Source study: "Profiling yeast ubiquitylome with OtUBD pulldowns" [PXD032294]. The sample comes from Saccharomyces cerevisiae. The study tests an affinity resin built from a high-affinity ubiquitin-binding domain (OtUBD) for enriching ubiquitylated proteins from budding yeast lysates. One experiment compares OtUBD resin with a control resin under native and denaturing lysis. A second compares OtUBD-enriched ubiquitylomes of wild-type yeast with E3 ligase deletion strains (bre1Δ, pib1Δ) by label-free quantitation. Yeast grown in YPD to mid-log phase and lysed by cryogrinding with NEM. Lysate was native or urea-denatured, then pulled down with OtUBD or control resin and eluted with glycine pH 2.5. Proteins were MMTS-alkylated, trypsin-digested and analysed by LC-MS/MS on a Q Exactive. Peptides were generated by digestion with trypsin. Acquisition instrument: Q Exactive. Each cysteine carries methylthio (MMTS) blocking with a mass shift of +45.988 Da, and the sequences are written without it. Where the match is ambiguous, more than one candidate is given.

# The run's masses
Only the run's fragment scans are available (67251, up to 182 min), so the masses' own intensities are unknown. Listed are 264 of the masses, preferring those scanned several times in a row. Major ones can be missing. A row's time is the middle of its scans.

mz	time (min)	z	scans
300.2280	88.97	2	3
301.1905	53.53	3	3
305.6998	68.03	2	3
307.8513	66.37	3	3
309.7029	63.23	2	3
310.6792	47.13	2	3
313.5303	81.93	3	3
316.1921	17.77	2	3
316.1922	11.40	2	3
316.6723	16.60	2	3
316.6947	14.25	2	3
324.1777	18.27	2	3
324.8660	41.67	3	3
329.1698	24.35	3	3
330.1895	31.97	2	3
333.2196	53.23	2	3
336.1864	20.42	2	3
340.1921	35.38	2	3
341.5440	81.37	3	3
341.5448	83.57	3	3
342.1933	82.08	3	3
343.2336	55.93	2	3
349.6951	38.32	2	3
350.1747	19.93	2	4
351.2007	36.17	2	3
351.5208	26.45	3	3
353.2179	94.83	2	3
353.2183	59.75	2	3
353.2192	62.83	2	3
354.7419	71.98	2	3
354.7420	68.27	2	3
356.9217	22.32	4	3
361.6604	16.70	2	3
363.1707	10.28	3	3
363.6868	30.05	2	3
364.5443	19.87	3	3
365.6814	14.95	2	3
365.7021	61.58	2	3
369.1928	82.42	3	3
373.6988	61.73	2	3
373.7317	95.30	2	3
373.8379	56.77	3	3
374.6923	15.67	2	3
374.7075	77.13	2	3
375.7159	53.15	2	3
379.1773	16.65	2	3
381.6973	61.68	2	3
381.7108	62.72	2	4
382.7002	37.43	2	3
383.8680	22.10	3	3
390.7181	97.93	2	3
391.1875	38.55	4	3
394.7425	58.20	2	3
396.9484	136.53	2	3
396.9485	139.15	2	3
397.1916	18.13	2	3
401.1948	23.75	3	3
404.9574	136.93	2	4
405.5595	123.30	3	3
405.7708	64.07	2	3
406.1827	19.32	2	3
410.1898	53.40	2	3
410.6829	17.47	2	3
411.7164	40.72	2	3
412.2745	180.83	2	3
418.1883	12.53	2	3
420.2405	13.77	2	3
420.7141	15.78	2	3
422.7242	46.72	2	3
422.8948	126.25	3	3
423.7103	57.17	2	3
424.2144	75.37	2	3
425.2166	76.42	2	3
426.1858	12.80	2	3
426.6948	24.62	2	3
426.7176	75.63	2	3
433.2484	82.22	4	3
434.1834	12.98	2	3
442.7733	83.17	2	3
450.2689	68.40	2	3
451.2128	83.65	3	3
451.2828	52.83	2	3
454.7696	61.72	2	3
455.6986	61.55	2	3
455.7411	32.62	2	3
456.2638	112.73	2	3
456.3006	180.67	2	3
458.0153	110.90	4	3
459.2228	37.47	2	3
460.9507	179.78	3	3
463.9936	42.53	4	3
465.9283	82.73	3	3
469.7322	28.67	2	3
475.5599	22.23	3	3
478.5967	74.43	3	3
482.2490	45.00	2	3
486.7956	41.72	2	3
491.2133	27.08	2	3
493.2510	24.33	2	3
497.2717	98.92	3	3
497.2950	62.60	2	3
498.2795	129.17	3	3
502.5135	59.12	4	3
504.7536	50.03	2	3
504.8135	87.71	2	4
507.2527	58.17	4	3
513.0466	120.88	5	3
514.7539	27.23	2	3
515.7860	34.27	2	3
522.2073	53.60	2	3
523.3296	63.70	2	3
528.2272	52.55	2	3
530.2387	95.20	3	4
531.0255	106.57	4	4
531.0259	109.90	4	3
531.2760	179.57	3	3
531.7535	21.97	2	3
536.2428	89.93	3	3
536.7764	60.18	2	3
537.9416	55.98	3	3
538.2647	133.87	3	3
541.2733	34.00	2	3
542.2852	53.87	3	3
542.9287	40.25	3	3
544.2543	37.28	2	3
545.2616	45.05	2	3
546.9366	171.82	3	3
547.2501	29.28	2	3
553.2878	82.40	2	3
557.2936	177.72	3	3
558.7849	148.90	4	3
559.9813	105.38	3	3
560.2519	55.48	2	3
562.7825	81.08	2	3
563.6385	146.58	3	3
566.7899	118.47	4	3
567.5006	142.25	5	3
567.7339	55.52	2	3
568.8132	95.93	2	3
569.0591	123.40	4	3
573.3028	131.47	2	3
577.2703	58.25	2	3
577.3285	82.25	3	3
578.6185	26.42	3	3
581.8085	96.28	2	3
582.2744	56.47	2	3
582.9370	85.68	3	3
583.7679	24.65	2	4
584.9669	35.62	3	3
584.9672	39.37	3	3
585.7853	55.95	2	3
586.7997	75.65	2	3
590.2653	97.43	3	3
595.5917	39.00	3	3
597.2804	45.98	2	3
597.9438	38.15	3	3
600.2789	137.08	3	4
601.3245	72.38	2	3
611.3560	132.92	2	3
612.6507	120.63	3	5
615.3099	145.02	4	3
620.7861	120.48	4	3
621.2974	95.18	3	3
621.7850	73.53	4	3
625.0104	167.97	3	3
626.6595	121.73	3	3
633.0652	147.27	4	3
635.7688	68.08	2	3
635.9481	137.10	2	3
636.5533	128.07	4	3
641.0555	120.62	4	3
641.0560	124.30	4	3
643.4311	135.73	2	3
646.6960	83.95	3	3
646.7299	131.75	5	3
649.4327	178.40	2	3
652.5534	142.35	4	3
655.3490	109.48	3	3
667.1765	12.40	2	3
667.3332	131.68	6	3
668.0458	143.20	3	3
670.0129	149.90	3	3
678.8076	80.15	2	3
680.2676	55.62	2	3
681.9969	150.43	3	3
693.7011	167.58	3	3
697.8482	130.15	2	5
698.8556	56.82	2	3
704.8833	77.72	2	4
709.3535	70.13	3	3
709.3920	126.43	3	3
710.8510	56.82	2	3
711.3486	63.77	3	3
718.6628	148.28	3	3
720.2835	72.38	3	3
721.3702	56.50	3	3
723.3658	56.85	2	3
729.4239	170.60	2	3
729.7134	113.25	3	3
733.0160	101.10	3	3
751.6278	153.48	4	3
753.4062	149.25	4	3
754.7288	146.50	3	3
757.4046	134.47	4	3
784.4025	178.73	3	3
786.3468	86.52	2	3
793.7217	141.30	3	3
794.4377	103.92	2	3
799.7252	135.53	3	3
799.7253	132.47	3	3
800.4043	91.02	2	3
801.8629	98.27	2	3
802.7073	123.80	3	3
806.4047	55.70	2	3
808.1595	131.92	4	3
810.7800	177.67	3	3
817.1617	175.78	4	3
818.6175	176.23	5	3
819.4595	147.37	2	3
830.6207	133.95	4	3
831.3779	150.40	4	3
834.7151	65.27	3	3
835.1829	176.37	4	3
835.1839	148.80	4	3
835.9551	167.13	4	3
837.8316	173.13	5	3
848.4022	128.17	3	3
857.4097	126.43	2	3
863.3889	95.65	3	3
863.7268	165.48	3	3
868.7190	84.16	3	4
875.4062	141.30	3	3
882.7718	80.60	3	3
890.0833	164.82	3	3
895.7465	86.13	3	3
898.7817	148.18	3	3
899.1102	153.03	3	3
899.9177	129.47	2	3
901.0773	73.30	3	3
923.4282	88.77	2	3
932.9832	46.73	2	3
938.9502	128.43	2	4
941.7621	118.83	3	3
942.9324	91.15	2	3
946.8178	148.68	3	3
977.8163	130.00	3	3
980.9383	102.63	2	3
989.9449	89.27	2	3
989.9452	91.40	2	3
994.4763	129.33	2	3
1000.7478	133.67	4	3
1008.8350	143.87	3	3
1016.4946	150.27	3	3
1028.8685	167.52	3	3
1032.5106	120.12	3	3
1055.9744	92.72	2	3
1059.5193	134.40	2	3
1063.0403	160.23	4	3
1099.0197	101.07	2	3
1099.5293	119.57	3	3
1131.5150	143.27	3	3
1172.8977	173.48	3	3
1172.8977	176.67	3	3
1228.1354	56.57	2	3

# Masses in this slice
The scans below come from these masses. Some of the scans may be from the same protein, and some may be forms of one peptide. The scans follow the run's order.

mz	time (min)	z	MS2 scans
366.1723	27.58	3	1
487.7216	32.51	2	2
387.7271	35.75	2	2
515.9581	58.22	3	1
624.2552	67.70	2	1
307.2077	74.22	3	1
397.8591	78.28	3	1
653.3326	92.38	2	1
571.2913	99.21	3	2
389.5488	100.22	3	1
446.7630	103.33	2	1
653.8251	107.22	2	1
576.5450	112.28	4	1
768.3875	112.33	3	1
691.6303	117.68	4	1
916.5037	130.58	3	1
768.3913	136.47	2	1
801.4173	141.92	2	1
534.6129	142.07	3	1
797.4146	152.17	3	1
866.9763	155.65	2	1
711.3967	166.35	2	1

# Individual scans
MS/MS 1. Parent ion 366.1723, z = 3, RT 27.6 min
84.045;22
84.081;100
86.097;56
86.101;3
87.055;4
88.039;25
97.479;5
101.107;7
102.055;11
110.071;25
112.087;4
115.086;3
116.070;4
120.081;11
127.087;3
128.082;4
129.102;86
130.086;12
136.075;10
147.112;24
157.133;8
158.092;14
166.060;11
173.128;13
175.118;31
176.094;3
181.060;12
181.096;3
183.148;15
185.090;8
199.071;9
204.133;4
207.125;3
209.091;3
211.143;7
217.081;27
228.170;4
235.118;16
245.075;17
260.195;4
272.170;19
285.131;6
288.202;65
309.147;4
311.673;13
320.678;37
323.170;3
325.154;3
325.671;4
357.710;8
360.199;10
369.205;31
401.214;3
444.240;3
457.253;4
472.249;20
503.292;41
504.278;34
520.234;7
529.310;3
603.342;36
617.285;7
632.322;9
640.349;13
Peptide call: DEDPHSQIR (confidence 0.99)
From: Decapping nuclease RAI1 (RAI1, P53063)
Ions assigned: y_1 at 175.118; y_2 at 288.202; y_4 at 503.292; y_5 at 640.349; y_5(2+) at 320.678; y_6(2+) at 369.205; b_2 at 245.075; y_1-NH3 at 158.092; y_5-H2O(2+) at 311.673; y_6-H2O(2+) at 360.199; a_1 at 88.039; a_2 at 217.081; PH internal at 235.118; imm E-H2O at 84.045; imm L/I at 86.097; imm E at 102.055; imm H at 110.071; imm R-NH3 at 112.087

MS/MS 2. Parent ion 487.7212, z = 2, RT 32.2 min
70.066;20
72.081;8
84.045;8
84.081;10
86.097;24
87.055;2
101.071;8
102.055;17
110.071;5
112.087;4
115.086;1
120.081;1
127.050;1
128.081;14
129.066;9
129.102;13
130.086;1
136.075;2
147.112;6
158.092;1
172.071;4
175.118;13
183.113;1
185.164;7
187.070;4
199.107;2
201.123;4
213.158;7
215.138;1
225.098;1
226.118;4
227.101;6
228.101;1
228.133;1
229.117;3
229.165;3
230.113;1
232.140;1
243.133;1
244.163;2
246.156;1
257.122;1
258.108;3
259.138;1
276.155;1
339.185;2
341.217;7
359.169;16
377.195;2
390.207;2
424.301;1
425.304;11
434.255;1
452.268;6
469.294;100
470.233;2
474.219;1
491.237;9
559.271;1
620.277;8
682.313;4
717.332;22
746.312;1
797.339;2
Peptide call: AGEPENMAR (confidence 0.99)
From: Transcriptional regulator MET31 (MET31, Q03081)
Ions assigned: y_1 at 175.118; y_2 at 246.156; y_3 at 377.195; y_4 at 491.237; y_5 at 620.277; y_6 at 717.332; y_6(2+) at 359.169; b_2 at 129.066; b_3 at 258.108; y_1-NH3 at 158.092; a_2 at 101.071; a_3 at 230.113; imm P at 70.066; imm E-H2O at 84.045; imm N at 87.055; imm E at 102.055; imm R-NH3 at 112.087

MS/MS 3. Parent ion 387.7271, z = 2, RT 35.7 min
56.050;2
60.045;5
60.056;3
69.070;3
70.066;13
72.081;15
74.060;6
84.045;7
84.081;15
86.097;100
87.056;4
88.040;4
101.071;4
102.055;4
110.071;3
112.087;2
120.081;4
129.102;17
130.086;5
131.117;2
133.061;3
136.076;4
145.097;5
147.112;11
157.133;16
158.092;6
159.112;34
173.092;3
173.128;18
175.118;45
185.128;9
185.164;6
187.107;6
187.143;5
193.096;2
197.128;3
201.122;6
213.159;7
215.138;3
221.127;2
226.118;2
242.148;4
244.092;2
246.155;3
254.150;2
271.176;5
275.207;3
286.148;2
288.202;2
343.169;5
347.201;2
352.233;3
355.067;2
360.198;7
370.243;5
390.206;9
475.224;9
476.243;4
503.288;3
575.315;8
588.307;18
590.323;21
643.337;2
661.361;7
Peptide call: LASISQR (confidence 0.99)
From: Histone-lysine N-methyltransferase SET5 (SET5, P38890)
Ions assigned: y_1 at 175.118; y_3 at 390.206; y_4 at 503.288; y_5 at 590.323; y_6 at 661.361; b_2 at 185.128; y_1-NH3 at 158.092; y_2-NH3 at 286.148; b_3-H2O at 254.150; a_2 at 157.133; SI-CO internal at 173.128; SI internal at 201.122; imm S at 60.045; imm Q-NH3 at 84.045; imm L/I at 86.097; imm Q at 101.071; imm R-NH3 at 112.087

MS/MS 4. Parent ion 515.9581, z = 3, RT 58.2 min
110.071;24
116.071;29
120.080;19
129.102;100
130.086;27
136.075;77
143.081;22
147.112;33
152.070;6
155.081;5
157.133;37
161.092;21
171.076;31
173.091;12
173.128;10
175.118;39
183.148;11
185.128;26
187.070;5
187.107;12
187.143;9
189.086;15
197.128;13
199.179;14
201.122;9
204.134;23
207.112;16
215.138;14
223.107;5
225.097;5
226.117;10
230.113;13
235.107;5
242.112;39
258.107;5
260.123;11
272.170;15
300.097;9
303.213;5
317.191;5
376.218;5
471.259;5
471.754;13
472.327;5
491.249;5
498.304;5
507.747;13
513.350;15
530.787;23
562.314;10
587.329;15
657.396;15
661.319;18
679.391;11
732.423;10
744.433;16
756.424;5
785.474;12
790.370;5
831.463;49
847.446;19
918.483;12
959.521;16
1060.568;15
Peptide call: STAIITQSSGSPIKR (confidence 0.99)
From: Cytoplasmic tRNA 2-thiolation protein 1 (NCS6, P53088)
Ions assigned: y_1 at 175.118; y_2 at 303.213; y_4 at 513.350; y_6 at 657.396; y_7 at 744.433; y_8 at 831.463; y_9 at 959.521; y_10 at 1060.568; y_10(2+) at 530.787; y_13(2+) at 679.391; b_2 at 189.086; b_3 at 260.123; y_9-H2O(2+) at 471.259; y_9-NH3(2+) at 471.754; b_2-H2O at 171.076; b_3-H2O at 242.112; a_2 at 161.092

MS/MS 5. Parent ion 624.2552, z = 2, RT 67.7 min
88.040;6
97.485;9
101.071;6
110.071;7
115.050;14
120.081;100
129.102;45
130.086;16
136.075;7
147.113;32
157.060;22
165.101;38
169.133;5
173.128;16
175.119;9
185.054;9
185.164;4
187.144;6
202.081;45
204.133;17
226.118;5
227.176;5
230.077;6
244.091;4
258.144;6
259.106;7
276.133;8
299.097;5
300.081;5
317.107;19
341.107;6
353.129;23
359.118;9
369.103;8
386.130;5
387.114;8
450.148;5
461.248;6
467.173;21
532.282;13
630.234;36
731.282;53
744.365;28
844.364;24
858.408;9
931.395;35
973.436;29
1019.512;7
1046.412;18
Peptide call: SNDSLTYNCGK (confidence 0.99)
From: mRNA-decapping enzyme subunit 1 (DCP1, Q12517)
Ions assigned: y_1 at 147.113; y_2 at 204.133; y_3 at 353.129; y_4 at 467.173; y_5 at 630.234; y_6 at 731.282; y_7 at 844.364; y_8 at 931.395; b_2 at 202.081; b_3 at 317.107; y_1-H2O at 129.102; y_1-NH3 at 130.086; y_4-NH3 at 450.148; b_2-NH3 at 185.054; b_3-H2O at 299.097; b_3-NH3 at 300.081; b_4-H2O at 386.130; b_4-NH3 at 387.114; ND internal at 230.077; imm D at 88.040; imm Y at 136.075

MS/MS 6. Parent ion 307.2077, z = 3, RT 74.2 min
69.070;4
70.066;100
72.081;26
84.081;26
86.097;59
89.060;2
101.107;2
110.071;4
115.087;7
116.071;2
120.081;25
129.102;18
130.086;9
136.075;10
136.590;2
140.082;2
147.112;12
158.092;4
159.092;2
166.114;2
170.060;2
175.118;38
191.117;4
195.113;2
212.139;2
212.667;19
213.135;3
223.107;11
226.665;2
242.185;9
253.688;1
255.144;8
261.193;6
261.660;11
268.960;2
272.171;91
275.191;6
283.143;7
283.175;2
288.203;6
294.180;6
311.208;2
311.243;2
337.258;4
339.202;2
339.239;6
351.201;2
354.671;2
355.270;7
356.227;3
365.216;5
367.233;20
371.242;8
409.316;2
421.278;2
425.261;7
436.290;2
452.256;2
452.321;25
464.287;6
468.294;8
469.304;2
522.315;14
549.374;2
Peptide call: LKIPPVPR (confidence 0.99)
From: Uncharacterized protein YOL098C (YOL098C, Q12496)
Ions assigned: y_1 at 175.118; y_2 at 272.171; y_2(2+) at 136.590; y_3 at 371.242; y_4 at 468.294; y_5(2+) at 283.175; b_2 at 242.185; b_3 at 355.270; b_4 at 452.321; b_4(2+) at 226.665; b_5 at 549.374; b_5(2+) at 275.191; y_1-NH3 at 158.092; y_2-NH3 at 255.144; b_3-H2O at 337.258; PP internal at 195.113; PPV internal at 294.180; KIP internal at 339.239; KIPP internal at 436.290; imm P at 70.066; imm V at 72.081; imm K-NH3 at 84.081; imm L/I at 86.097; imm K at 101.107

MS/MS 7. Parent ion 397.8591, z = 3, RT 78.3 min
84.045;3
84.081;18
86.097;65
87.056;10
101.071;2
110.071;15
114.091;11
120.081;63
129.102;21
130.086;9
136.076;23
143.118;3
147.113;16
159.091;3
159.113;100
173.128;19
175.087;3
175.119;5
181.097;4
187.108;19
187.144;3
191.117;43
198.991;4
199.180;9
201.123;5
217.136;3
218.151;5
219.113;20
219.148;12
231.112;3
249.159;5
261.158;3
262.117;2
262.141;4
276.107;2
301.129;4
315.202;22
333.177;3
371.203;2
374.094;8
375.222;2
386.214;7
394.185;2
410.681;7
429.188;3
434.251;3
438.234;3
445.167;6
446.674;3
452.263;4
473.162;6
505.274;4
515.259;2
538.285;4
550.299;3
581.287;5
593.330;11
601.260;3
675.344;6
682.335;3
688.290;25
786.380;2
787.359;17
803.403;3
Peptide call: SVAFVSCHPAK (confidence 0.99)
From: Uncharacterized protein YOL098C (YOL098C, Q12496)
Ions assigned: y_1 at 147.113; y_2 at 218.151; y_3 at 315.202; y_4 at 452.263; y_5 at 601.260; y_5(2+) at 301.129; y_6 at 688.290; y_7 at 787.359; y_7(2+) at 394.185; b_2 at 187.108; y_1-H2O at 129.102; y_1-NH3 at 130.086; y_2-NH3 at 201.123; y_4-H2O at 434.251; a_2 at 159.113; AF-CO internal at 191.117; AF internal at 219.113; SCH internal at 374.094; VSCH internal at 473.162; imm K-NH3 at 84.081; imm H at 110.071; imm F at 120.081

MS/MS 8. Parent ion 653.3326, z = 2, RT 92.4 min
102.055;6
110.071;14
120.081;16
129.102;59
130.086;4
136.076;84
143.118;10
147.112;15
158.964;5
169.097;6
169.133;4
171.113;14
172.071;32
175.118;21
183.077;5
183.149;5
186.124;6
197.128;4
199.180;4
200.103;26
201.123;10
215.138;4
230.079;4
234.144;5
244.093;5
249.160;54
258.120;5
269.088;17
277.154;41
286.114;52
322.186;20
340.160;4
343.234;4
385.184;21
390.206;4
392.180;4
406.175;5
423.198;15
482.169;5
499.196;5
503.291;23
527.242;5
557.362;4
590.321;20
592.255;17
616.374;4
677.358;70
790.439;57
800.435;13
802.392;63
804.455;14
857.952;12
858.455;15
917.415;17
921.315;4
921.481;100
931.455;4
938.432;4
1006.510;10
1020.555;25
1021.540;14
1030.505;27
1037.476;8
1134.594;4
Peptide call: NGNVMLSSLTNR (confidence 0.99)
From: Uncharacterized protein YOL098C (YOL098C, Q12496)
Ions assigned: y_1 at 175.118; y_3 at 390.206; y_4 at 503.291; y_5 at 590.321; y_6 at 677.358; y_7 at 790.439; y_8 at 921.481; y_9 at 1020.555; y_10 at 1134.594; b_2 at 172.071; b_3 at 286.114; b_4 at 385.184; b_3-NH3 at 269.088; b_5-NH3 at 499.196; a_3 at 258.120

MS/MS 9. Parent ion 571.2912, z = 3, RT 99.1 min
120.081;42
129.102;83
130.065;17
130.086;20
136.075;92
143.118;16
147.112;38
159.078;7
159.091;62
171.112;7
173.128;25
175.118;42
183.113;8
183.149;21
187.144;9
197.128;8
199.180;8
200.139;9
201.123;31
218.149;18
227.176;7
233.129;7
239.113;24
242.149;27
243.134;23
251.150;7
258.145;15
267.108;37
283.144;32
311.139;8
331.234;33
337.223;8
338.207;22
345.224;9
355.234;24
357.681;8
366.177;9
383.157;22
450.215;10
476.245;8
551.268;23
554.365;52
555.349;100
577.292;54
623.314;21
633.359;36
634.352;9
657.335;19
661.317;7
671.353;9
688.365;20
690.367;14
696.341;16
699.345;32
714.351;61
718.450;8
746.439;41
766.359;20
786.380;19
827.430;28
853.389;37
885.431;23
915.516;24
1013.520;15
Peptide call: HEVYGIWIHTVSDR (confidence 0.99)
From: mRNA-decapping enzyme subunit 1 (DCP1, Q12517)
Ions assigned: y_1 at 175.118; y_4 at 476.245; y_5 at 577.292; y_6 at 714.351; y_6(2+) at 357.681; y_7 at 827.430; y_8 at 1013.520; b_2 at 267.108; b_3 at 366.177; b_6 at 699.345; b_7 at 885.431; y_6-H2O at 696.341; a_2 at 239.113; a_6 at 671.353; imm Y at 136.075; imm W at 159.091

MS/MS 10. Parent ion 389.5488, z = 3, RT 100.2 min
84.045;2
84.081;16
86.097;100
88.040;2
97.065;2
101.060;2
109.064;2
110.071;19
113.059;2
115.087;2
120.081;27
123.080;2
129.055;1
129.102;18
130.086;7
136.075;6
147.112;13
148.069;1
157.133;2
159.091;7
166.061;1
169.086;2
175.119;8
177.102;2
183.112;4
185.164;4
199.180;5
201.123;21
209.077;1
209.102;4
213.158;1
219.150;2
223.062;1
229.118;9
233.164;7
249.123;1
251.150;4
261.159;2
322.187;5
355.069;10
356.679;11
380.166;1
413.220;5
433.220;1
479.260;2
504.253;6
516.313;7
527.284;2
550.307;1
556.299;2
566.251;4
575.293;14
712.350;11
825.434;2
Peptide call: IDILHAGNWK (confidence 0.99)
From: Histone-lysine N-methyltransferase SET5 (SET5, P38890)
Ions assigned: y_1 at 147.112; y_4 at 504.253; y_5 at 575.293; y_6 at 712.350; y_6(2+) at 356.679; y_7 at 825.434; y_7(2+) at 413.220; b_2 at 229.118; y_1-H2O at 129.102; y_1-NH3 at 130.086; a_2 at 201.123; HA internal at 209.102; LH internal at 251.150; LHA internal at 322.187; HAGN internal at 380.166; DILH internal at 479.260; imm K-NH3 at 84.081; imm L/I at 86.097; imm D at 88.040; imm H at 110.071; imm W at 159.091

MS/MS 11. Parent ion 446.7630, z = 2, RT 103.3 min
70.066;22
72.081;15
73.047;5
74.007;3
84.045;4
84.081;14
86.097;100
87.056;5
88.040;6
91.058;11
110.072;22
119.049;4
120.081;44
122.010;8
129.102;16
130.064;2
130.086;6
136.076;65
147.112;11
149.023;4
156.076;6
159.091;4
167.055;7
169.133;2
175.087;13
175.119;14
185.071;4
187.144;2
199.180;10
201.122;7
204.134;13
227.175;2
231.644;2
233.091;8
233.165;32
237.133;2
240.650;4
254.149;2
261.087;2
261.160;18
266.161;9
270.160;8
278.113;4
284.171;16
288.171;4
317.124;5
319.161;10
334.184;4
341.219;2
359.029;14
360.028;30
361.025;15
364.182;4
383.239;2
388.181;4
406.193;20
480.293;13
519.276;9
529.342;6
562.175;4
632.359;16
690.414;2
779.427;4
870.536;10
Peptide call: LFLISN[+0.9840]GK (confidence 0.99)
From: Histone-lysine N-methyltransferase SET5 (SET5, P38890)
Ions assigned: y_1 at 147.112; y_2 at 204.134; y_3 at 319.161; y_4 at 406.193; y_5 at 519.276; y_6 at 632.359; y_7 at 779.427; b_2 at 261.160; y_1-H2O at 129.102; y_1-NH3 at 130.086; y_4-H2O at 388.181; a_2 at 233.165; imm K-NH3 at 84.081; imm L/I at 86.097; imm F at 120.081

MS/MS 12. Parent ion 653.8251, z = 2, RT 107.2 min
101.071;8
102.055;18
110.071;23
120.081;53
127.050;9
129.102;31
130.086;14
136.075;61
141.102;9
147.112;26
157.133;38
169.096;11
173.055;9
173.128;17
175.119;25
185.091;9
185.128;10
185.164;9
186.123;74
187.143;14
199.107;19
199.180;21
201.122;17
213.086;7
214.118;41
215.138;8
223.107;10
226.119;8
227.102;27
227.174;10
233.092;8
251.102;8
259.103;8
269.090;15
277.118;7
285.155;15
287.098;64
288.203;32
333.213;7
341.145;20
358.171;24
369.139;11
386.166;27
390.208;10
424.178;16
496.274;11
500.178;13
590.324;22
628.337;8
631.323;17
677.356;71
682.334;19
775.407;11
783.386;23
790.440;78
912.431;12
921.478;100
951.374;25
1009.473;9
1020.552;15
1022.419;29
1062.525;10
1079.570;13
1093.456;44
Against scan 8, the neutral mass is about 0.99 Da heavier. Recurring here: scan 8's y_1, y_3, y_5, y_6, y_7, y_8 and y_9. Moved by the same mass: scan 8's b_2 to 173.055, b_3 to 287.098, b_4 to 386.166.
Peptide call: N[+0.9840]GNVMLSSLTNR (confidence 0.95)
From: Uncharacterized protein YOL098C (YOL098C, Q12496)
Ions assigned: y_1 at 175.119; y_3 at 390.208; y_5 at 590.324; y_6 at 677.356; y_7 at 790.440; y_8 at 921.478; y_9 at 1020.552; b_2 at 173.055; b_3 at 287.098; b_4 at 386.166; b_3-H2O at 269.090; b_4-NH3 at 369.139; b_5-NH3 at 500.178; a_3 at 259.103; a_4 at 358.171

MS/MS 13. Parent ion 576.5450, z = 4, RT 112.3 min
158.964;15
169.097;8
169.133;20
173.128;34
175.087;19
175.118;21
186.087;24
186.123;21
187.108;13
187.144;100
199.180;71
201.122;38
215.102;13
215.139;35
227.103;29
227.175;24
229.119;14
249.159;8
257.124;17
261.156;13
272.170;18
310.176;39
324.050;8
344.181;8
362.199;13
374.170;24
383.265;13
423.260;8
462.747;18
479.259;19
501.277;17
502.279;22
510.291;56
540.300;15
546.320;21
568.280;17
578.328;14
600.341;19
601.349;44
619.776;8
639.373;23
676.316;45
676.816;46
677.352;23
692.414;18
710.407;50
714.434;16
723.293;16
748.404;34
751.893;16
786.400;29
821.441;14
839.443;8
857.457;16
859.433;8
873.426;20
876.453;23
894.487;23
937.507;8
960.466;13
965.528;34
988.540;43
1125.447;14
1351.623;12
Peptide call: ILNEHHLYDTDLETVSLYK (confidence 0.99)
From: Histone-lysine N-methyltransferase SET5 (SET5, P38890)
Ions assigned: y_2 at 310.176; y_3 at 423.260; y_4 at 510.291; y_6 at 710.407; y_7 at 839.443; b_2 at 227.175; b_7 at 857.457; b_9(2+) at 568.280; b_11 at 1351.623; b_11(2+) at 676.316; y_7-H2O at 821.441; a_2 at 199.180; LET internal at 344.181; b_11(2+) M+1 at 676.816
Probable second peptide in the scan: KFPCNSMQAMALSGAK (3+, m/z 577.27): y_6 at 546.320; b_6 at 723.293; y_8 at 748.404; y_9 at 876.453

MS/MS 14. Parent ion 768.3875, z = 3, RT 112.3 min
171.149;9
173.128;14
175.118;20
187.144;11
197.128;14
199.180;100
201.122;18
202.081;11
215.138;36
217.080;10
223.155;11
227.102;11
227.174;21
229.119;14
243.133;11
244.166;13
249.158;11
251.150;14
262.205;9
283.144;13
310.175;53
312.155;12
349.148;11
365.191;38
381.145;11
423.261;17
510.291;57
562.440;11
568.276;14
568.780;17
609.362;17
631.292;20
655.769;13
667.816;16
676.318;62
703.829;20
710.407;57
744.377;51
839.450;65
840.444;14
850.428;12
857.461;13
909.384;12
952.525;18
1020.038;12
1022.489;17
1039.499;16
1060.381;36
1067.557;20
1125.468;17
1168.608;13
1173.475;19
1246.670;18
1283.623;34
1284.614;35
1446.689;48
Same neutral mass as scan 13, in a different charge state and at about the same time. Recurring here: that scan's b_7, b_9(2+), b_11(2+), y_2, y_3, y_4, y_6 and y_7.
Peptide call: ILNEHHLYDTDLETVSLYK (confidence 0.99)
From: Histone-lysine N-methyltransferase SET5 (SET5, P38890)
Ions assigned: y_2 at 310.175; y_3 at 423.261; y_4 at 510.291; y_5 at 609.362; y_6 at 710.407; y_7 at 839.450; y_8 at 952.525; y_9 at 1067.557; y_10 at 1168.608; y_11 at 1283.623; y_12 at 1446.689; b_2 at 227.174; b_6 at 744.377; b_7 at 857.461; b_9(2+) at 568.276; b_11(2+) at 676.318; b_7-NH3 at 840.444; a_2 at 199.180; TV-CO internal at 173.128; TV internal at 201.122; LE-CO internal at 215.138; DT internal at 217.080; HL-CO internal at 223.155; DL internal at 229.119; LE internal at 243.133; HL internal at 251.150; b_9(2+) M+1 at 568.780

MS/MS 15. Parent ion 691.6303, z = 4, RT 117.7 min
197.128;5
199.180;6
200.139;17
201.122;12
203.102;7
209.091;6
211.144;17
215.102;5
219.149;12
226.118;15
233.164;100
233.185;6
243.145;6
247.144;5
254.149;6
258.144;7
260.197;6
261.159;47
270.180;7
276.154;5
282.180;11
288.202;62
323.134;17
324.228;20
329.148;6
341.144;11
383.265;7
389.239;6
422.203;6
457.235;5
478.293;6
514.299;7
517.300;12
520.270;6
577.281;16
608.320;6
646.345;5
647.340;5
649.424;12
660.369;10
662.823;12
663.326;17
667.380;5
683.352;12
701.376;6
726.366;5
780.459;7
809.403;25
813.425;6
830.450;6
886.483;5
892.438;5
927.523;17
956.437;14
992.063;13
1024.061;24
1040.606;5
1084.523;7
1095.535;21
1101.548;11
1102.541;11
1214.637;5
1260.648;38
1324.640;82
Peptide call: IFVDNKPIIVTAKPSALM[+15.9949]YEQLEK (confidence 0.90)
From: Uncharacterized protein YOL098C (YOL098C, Q12496)
Ions assigned: y_2 at 276.154; y_3 at 389.239; y_4 at 517.300; y_5 at 646.345; y_6 at 809.403; y_7 at 956.437; y_11 at 1324.640; y_11(2+) at 662.823; y_18(2+) at 1024.061; b_2 at 261.159; b_8 at 927.523; b_9 at 1040.606; y_2-H2O at 258.144; y_7-CH4SO at 892.438; y_11-CH4SO at 1260.648; y_18-CH4SO(2+) at 992.063; b_2-H2O at 243.145; a_2 at 233.164; AK internal at 200.139; VT internal at 201.122; PI internal at 211.144; VD internal at 215.102; FV-CO internal at 219.149; FV internal at 247.144; PII internal at 324.228; y_11(2+) M+1 at 663.326

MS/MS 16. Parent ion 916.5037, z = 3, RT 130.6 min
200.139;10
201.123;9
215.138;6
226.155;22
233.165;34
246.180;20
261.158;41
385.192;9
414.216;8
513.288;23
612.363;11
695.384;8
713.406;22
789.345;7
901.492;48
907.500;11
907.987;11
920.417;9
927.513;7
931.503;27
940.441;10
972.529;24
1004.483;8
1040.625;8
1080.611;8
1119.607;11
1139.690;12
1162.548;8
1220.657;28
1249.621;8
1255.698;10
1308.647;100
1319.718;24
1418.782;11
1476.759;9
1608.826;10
Against scan 15, this peptide measures about 16.00 Da lighter. The peaks in common include that scan's b_2, b_8 and b_9. Shifted by that mass: scan 15's y_7 to 940.441, y_11 to 1308.647.
Peptide call: IFVDNKPIIVTAKPSALMYEQLEK (confidence 0.90)
From: Uncharacterized protein YOL098C (YOL098C, Q12496)
Ions assigned: y_7 at 940.441; y_11 at 1308.647; y_14 at 1608.826; b_2 at 261.158; b_8 at 927.513; b_9 at 1040.625; b_10 at 1139.690; b_11-NH3(2+) at 612.363; a_2 at 233.165

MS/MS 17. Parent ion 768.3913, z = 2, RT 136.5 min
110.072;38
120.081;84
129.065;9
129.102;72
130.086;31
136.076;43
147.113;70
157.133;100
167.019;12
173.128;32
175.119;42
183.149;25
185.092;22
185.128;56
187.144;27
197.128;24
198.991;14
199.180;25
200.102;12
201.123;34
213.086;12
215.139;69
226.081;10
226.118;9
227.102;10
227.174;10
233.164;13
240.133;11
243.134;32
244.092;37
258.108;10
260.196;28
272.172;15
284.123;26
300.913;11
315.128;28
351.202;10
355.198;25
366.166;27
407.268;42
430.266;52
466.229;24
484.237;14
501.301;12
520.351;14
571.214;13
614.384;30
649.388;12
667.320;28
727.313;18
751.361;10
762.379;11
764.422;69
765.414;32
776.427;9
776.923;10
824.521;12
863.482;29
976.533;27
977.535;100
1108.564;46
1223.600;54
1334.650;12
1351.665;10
Peptide call: LAQDMNVDEIFLK (confidence 0.99)
From: Transcriptional regulator MET31 (MET31, Q03081)
Ions assigned: y_1 at 147.113; y_2 at 260.196; y_3 at 407.268; y_4 at 520.351; y_5 at 649.388; y_6 at 764.422; y_7 at 863.482; y_8 at 977.535; y_9 at 1108.564; y_10 at 1223.600; y_11 at 1351.665; b_2 at 185.128; y_1-H2O at 129.102; y_1-NH3 at 130.086; y_11-NH3 at 1334.650; y_11-H2O(2+) at 667.320; a_2 at 157.133; AQ internal at 200.102; EI-CO internal at 215.139; EI internal at 243.134; QD internal at 244.092; AQD internal at 315.128; imm F at 120.081

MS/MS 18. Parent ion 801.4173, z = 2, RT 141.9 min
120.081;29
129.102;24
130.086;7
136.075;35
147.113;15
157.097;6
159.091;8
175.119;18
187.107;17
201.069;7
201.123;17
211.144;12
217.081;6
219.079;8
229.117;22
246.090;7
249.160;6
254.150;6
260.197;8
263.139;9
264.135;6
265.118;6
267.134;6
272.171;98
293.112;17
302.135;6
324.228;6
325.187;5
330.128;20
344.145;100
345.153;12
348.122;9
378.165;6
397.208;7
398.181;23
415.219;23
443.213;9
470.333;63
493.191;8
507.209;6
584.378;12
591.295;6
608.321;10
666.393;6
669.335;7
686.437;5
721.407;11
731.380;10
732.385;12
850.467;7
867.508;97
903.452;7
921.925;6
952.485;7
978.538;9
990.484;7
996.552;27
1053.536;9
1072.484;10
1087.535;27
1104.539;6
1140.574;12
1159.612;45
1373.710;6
Peptide call: IDDVYEPWNPLIK (confidence 0.99)
From: Uncharacterized protein YOL098C (YOL098C, Q12496)
Ions assigned: y_1 at 147.113; y_2 at 260.197; y_4 at 470.333; y_5 at 584.378; y_7 at 867.508; y_8 at 996.552; y_9 at 1159.612; y_11 at 1373.710; b_2 at 229.117; b_3 at 344.145; b_4 at 443.213; y_1-H2O at 129.102; y_1-NH3 at 130.086; y_8-H2O at 978.538; a_2 at 201.123; a_4 at 415.219; PL internal at 211.144; VY internal at 263.139; YE-CO internal at 265.118; YE internal at 293.112; PLI internal at 324.228; NPL internal at 325.187; DDV internal at 330.128; DVY internal at 378.165; PWN internal at 398.181; DDVY internal at 493.191; DVYE internal at 507.209; PWNPL internal at 608.321; PWNPLI internal at 721.407; imm Y at 136.075; imm W at 159.091
Probable second peptide in the scan: MSELSTSFAFIDPR (2+, m/z 800.89): y_1 at 175.119; b_2 at 219.079; y_2 at 272.171; b_3 at 348.122; y_8 at 952.485; y_9 at 1053.536; y_10 at 1140.574

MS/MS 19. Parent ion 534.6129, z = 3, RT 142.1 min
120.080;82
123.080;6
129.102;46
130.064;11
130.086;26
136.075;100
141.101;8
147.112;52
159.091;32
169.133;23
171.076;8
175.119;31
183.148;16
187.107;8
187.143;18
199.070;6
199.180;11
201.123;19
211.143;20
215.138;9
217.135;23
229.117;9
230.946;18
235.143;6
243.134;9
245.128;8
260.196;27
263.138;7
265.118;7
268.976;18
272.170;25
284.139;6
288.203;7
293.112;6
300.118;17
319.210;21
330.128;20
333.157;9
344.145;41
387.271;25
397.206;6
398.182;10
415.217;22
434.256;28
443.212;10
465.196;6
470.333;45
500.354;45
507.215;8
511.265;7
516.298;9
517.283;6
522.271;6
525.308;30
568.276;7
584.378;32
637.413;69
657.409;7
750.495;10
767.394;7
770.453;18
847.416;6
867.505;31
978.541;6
Same neutral mass as scan 18, in a different charge state and at about the same time. Recurring here: scan 18's b_2, b_3, b_4, y_1, y_2, y_4, y_5 and y_7.
Peptide call: IDDVYEPWNPLIK (confidence 0.99)
From: Uncharacterized protein YOL098C (YOL098C, Q12496)
Ions assigned: y_1 at 147.112; y_2 at 260.196; y_3(2+) at 187.143; y_4 at 470.333; y_5 at 584.378; y_6 at 770.453; y_7 at 867.505; y_7(2+) at 434.256; b_2 at 229.117; b_3 at 344.145; b_4 at 443.212; y_1-H2O at 129.102; y_1-NH3 at 130.086; y_8-H2O at 978.541; a_2 at 201.123; a_4 at 415.217; DDV internal at 330.128; PWN internal at 398.182; WNPL internal at 511.265; imm Y at 136.075; imm W at 159.091

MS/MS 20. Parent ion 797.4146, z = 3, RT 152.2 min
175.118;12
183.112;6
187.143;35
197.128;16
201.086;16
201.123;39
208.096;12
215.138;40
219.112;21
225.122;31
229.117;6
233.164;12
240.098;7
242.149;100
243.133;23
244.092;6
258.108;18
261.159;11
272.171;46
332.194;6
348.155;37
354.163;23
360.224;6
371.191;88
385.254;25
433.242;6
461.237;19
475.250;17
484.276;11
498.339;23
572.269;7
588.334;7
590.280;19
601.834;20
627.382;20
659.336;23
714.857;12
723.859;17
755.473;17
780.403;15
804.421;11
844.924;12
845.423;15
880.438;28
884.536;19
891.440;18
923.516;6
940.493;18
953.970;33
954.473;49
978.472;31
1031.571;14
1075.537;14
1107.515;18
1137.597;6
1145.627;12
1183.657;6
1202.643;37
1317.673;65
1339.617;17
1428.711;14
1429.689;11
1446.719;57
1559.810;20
Peptide call: LQEIFAEIEN[+0.9840]GNFEKEILPR (confidence 0.99)
From: Uncharacterized protein YOL098C (YOL098C, Q12496)
Ions assigned: y_1 at 175.118; y_2 at 272.171; y_3 at 385.254; y_4 at 498.339; y_5 at 627.382; y_6 at 755.473; y_8 at 1031.571; y_9 at 1145.627; y_10 at 1202.643; y_10(2+) at 601.834; y_11 at 1317.673; y_11(2+) at 659.336; y_12 at 1446.719; y_12(2+) at 723.859; y_13 at 1559.810; y_13(2+) at 780.403; y_14(2+) at 844.924; y_15(2+) at 880.438; y_16(2+) at 953.970; b_2 at 242.149; b_3 at 371.191; b_4 at 484.276; y_12-H2O at 1428.711; y_12-NH3 at 1429.689; y_12-H2O(2+) at 714.857; b_2-NH3 at 225.122; b_3-NH3 at 354.163; AE internal at 201.086; EI-CO internal at 215.138; FA internal at 219.112; IF-CO internal at 233.164; QE-H2O internal at 240.098; EI internal at 243.133; QE internal at 258.108; IF internal at 261.159; IFA internal at 332.194; FAE internal at 348.155; EIFA internal at 461.237; y_14(2+) M+1 at 845.423; y_16(2+) M+1 at 954.473

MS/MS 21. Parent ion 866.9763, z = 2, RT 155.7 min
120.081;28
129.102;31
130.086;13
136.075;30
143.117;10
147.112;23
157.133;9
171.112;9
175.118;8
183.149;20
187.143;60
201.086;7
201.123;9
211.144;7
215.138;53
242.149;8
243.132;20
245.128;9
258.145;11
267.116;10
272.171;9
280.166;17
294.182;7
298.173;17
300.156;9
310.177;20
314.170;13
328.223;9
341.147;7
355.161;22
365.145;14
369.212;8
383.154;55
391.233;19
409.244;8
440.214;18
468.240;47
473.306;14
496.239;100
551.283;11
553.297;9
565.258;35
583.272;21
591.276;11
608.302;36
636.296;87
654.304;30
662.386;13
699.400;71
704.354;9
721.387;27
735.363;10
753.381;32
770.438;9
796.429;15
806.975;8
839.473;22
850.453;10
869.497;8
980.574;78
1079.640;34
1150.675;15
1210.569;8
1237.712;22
Peptide call: [-17.0265]-QSSPLSAVIPAPENVLK (confidence 0.99)
From: Transcriptional regulator MET31 (MET31, Q03081)
Ions assigned: y_1 at 147.112; y_4 at 473.306; y_6 at 699.400; y_7 at 770.438; y_9 at 980.574; y_10 at 1079.640; y_11 at 1150.675; y_12 at 1237.712; b_4 at 383.154; b_5 at 496.239; b_6 at 583.272; b_7 at 654.304; b_8 at 753.381; y_1-H2O at 129.102; y_1-NH3 at 130.086; b_4-H2O at 365.145; b_6-H2O at 565.258; b_7-H2O at 636.296; b_8-H2O at 735.363; a_4 at 355.161; a_5 at 468.240; AV-CO internal at 143.117; AV internal at 171.112; PL-CO internal at 183.149; LS internal at 201.123; PL internal at 211.144; SAV internal at 258.145; SPL-H2O internal at 280.166; SPL internal at 298.173; PEN internal at 341.147; PLSA internal at 369.212; PENV internal at 440.214; PENVL internal at 553.297; PAPENV internal at 608.302

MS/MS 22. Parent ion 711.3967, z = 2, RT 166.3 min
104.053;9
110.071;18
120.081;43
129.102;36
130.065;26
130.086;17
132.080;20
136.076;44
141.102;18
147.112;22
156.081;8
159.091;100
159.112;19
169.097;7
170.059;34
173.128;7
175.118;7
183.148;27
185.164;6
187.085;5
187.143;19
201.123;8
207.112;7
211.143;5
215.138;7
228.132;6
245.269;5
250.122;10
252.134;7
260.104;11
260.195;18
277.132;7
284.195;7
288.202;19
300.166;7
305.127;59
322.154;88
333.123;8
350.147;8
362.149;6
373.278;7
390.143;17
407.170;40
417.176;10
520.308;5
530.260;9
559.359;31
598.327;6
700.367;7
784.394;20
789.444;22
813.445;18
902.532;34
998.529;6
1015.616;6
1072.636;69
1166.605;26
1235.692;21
Peptide call: WYGLLTEWLLK (confidence 0.99)
From: Decapping nuclease RAI1 (RAI1, P53063)
Ions assigned: y_1 at 147.112; y_2 at 260.195; y_3 at 373.278; y_4 at 559.359; y_6 at 789.444; y_7 at 902.532; y_8 at 1015.616; y_9 at 1072.636; y_10 at 1235.692; b_2 at 350.147; b_3 at 407.170; y_1-H2O at 129.102; y_1-NH3 at 130.086; a_2 at 322.154; LT-CO internal at 187.143; LT internal at 215.138; GLL internal at 284.195; WL internal at 300.166; TEW internal at 417.176; LTEW internal at 530.260; imm Y at 136.076; imm W at 159.091

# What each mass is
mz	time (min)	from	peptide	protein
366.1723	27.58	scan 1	DEDPHSQIR	RAI1
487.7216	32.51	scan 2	AGEPENMAR	MET31
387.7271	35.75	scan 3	LASISQR	SET5
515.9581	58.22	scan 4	STAIITQSSGSPIKR	NCS6
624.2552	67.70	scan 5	SNDSLTYNCGK	DCP1
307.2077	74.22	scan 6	LKIPPVPR	YOL098C
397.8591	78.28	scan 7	SVAFVSCHPAK	YOL098C
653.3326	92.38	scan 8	NGNVMLSSLTNR	YOL098C
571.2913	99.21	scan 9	HEVYGIWIHTVSDR	DCP1
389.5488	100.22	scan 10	IDILHAGNWK	SET5
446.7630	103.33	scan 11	LFLISN[+0.9840]GK	SET5
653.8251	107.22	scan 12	N[+0.9840]GNVMLSSLTNR	YOL098C
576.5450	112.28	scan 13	ILNEHHLYDTDLETVSLYK	SET5
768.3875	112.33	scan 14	ILNEHHLYDTDLETVSLYK	SET5
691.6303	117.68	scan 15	IFVDNKPIIVTAKPSALM[+15.9949]YEQLEK	YOL098C
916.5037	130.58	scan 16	IFVDNKPIIVTAKPSALMYEQLEK	YOL098C
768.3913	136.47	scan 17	LAQDMNVDEIFLK	MET31
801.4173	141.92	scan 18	IDDVYEPWNPLIK	YOL098C
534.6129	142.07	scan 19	IDDVYEPWNPLIK	YOL098C
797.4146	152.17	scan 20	LQEIFAEIEN[+0.9840]GNFEKEILPR	YOL098C
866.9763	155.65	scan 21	[-17.0265]-QSSPLSAVIPAPENVLK	MET31
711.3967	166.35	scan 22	WYGLLTEWLLK	RAI1

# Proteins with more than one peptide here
- Scans 1 and 22: 2 peptides of Decapping nuclease RAI1 (RAI1, P53063). These scans cover residues 319-329 and 334-342 of its 387 residues.
- Scans 2, 17 and 21: 3 peptides of Transcriptional regulator MET31 (MET31, Q03081). These scans cover residues 3-15 and 44-69 of its 177 residues.
- Scans 3, 10, 11, 13 and 14: 4 peptides of Histone-lysine N-methyltransferase SET5 (SET5, P38890). These scans cover residues 81-99, 155-162, 218-227 and 266-272 of its 526 residues.
- Scans 5 and 9: 2 peptides of mRNA-decapping enzyme subunit 1 (DCP1, Q12517). These scans cover residues 120-130 and 198-211 of its 231 residues.
- Scans 6, 7, 8, 12, 15, 16, 18, 19 and 20: 6 peptides of Uncharacterized protein YOL098C (YOL098C, Q12496). These scans cover residues 443-466, 691-702, 723-742, 768-780, 791-798 and 992-1002 of its 1037 residues.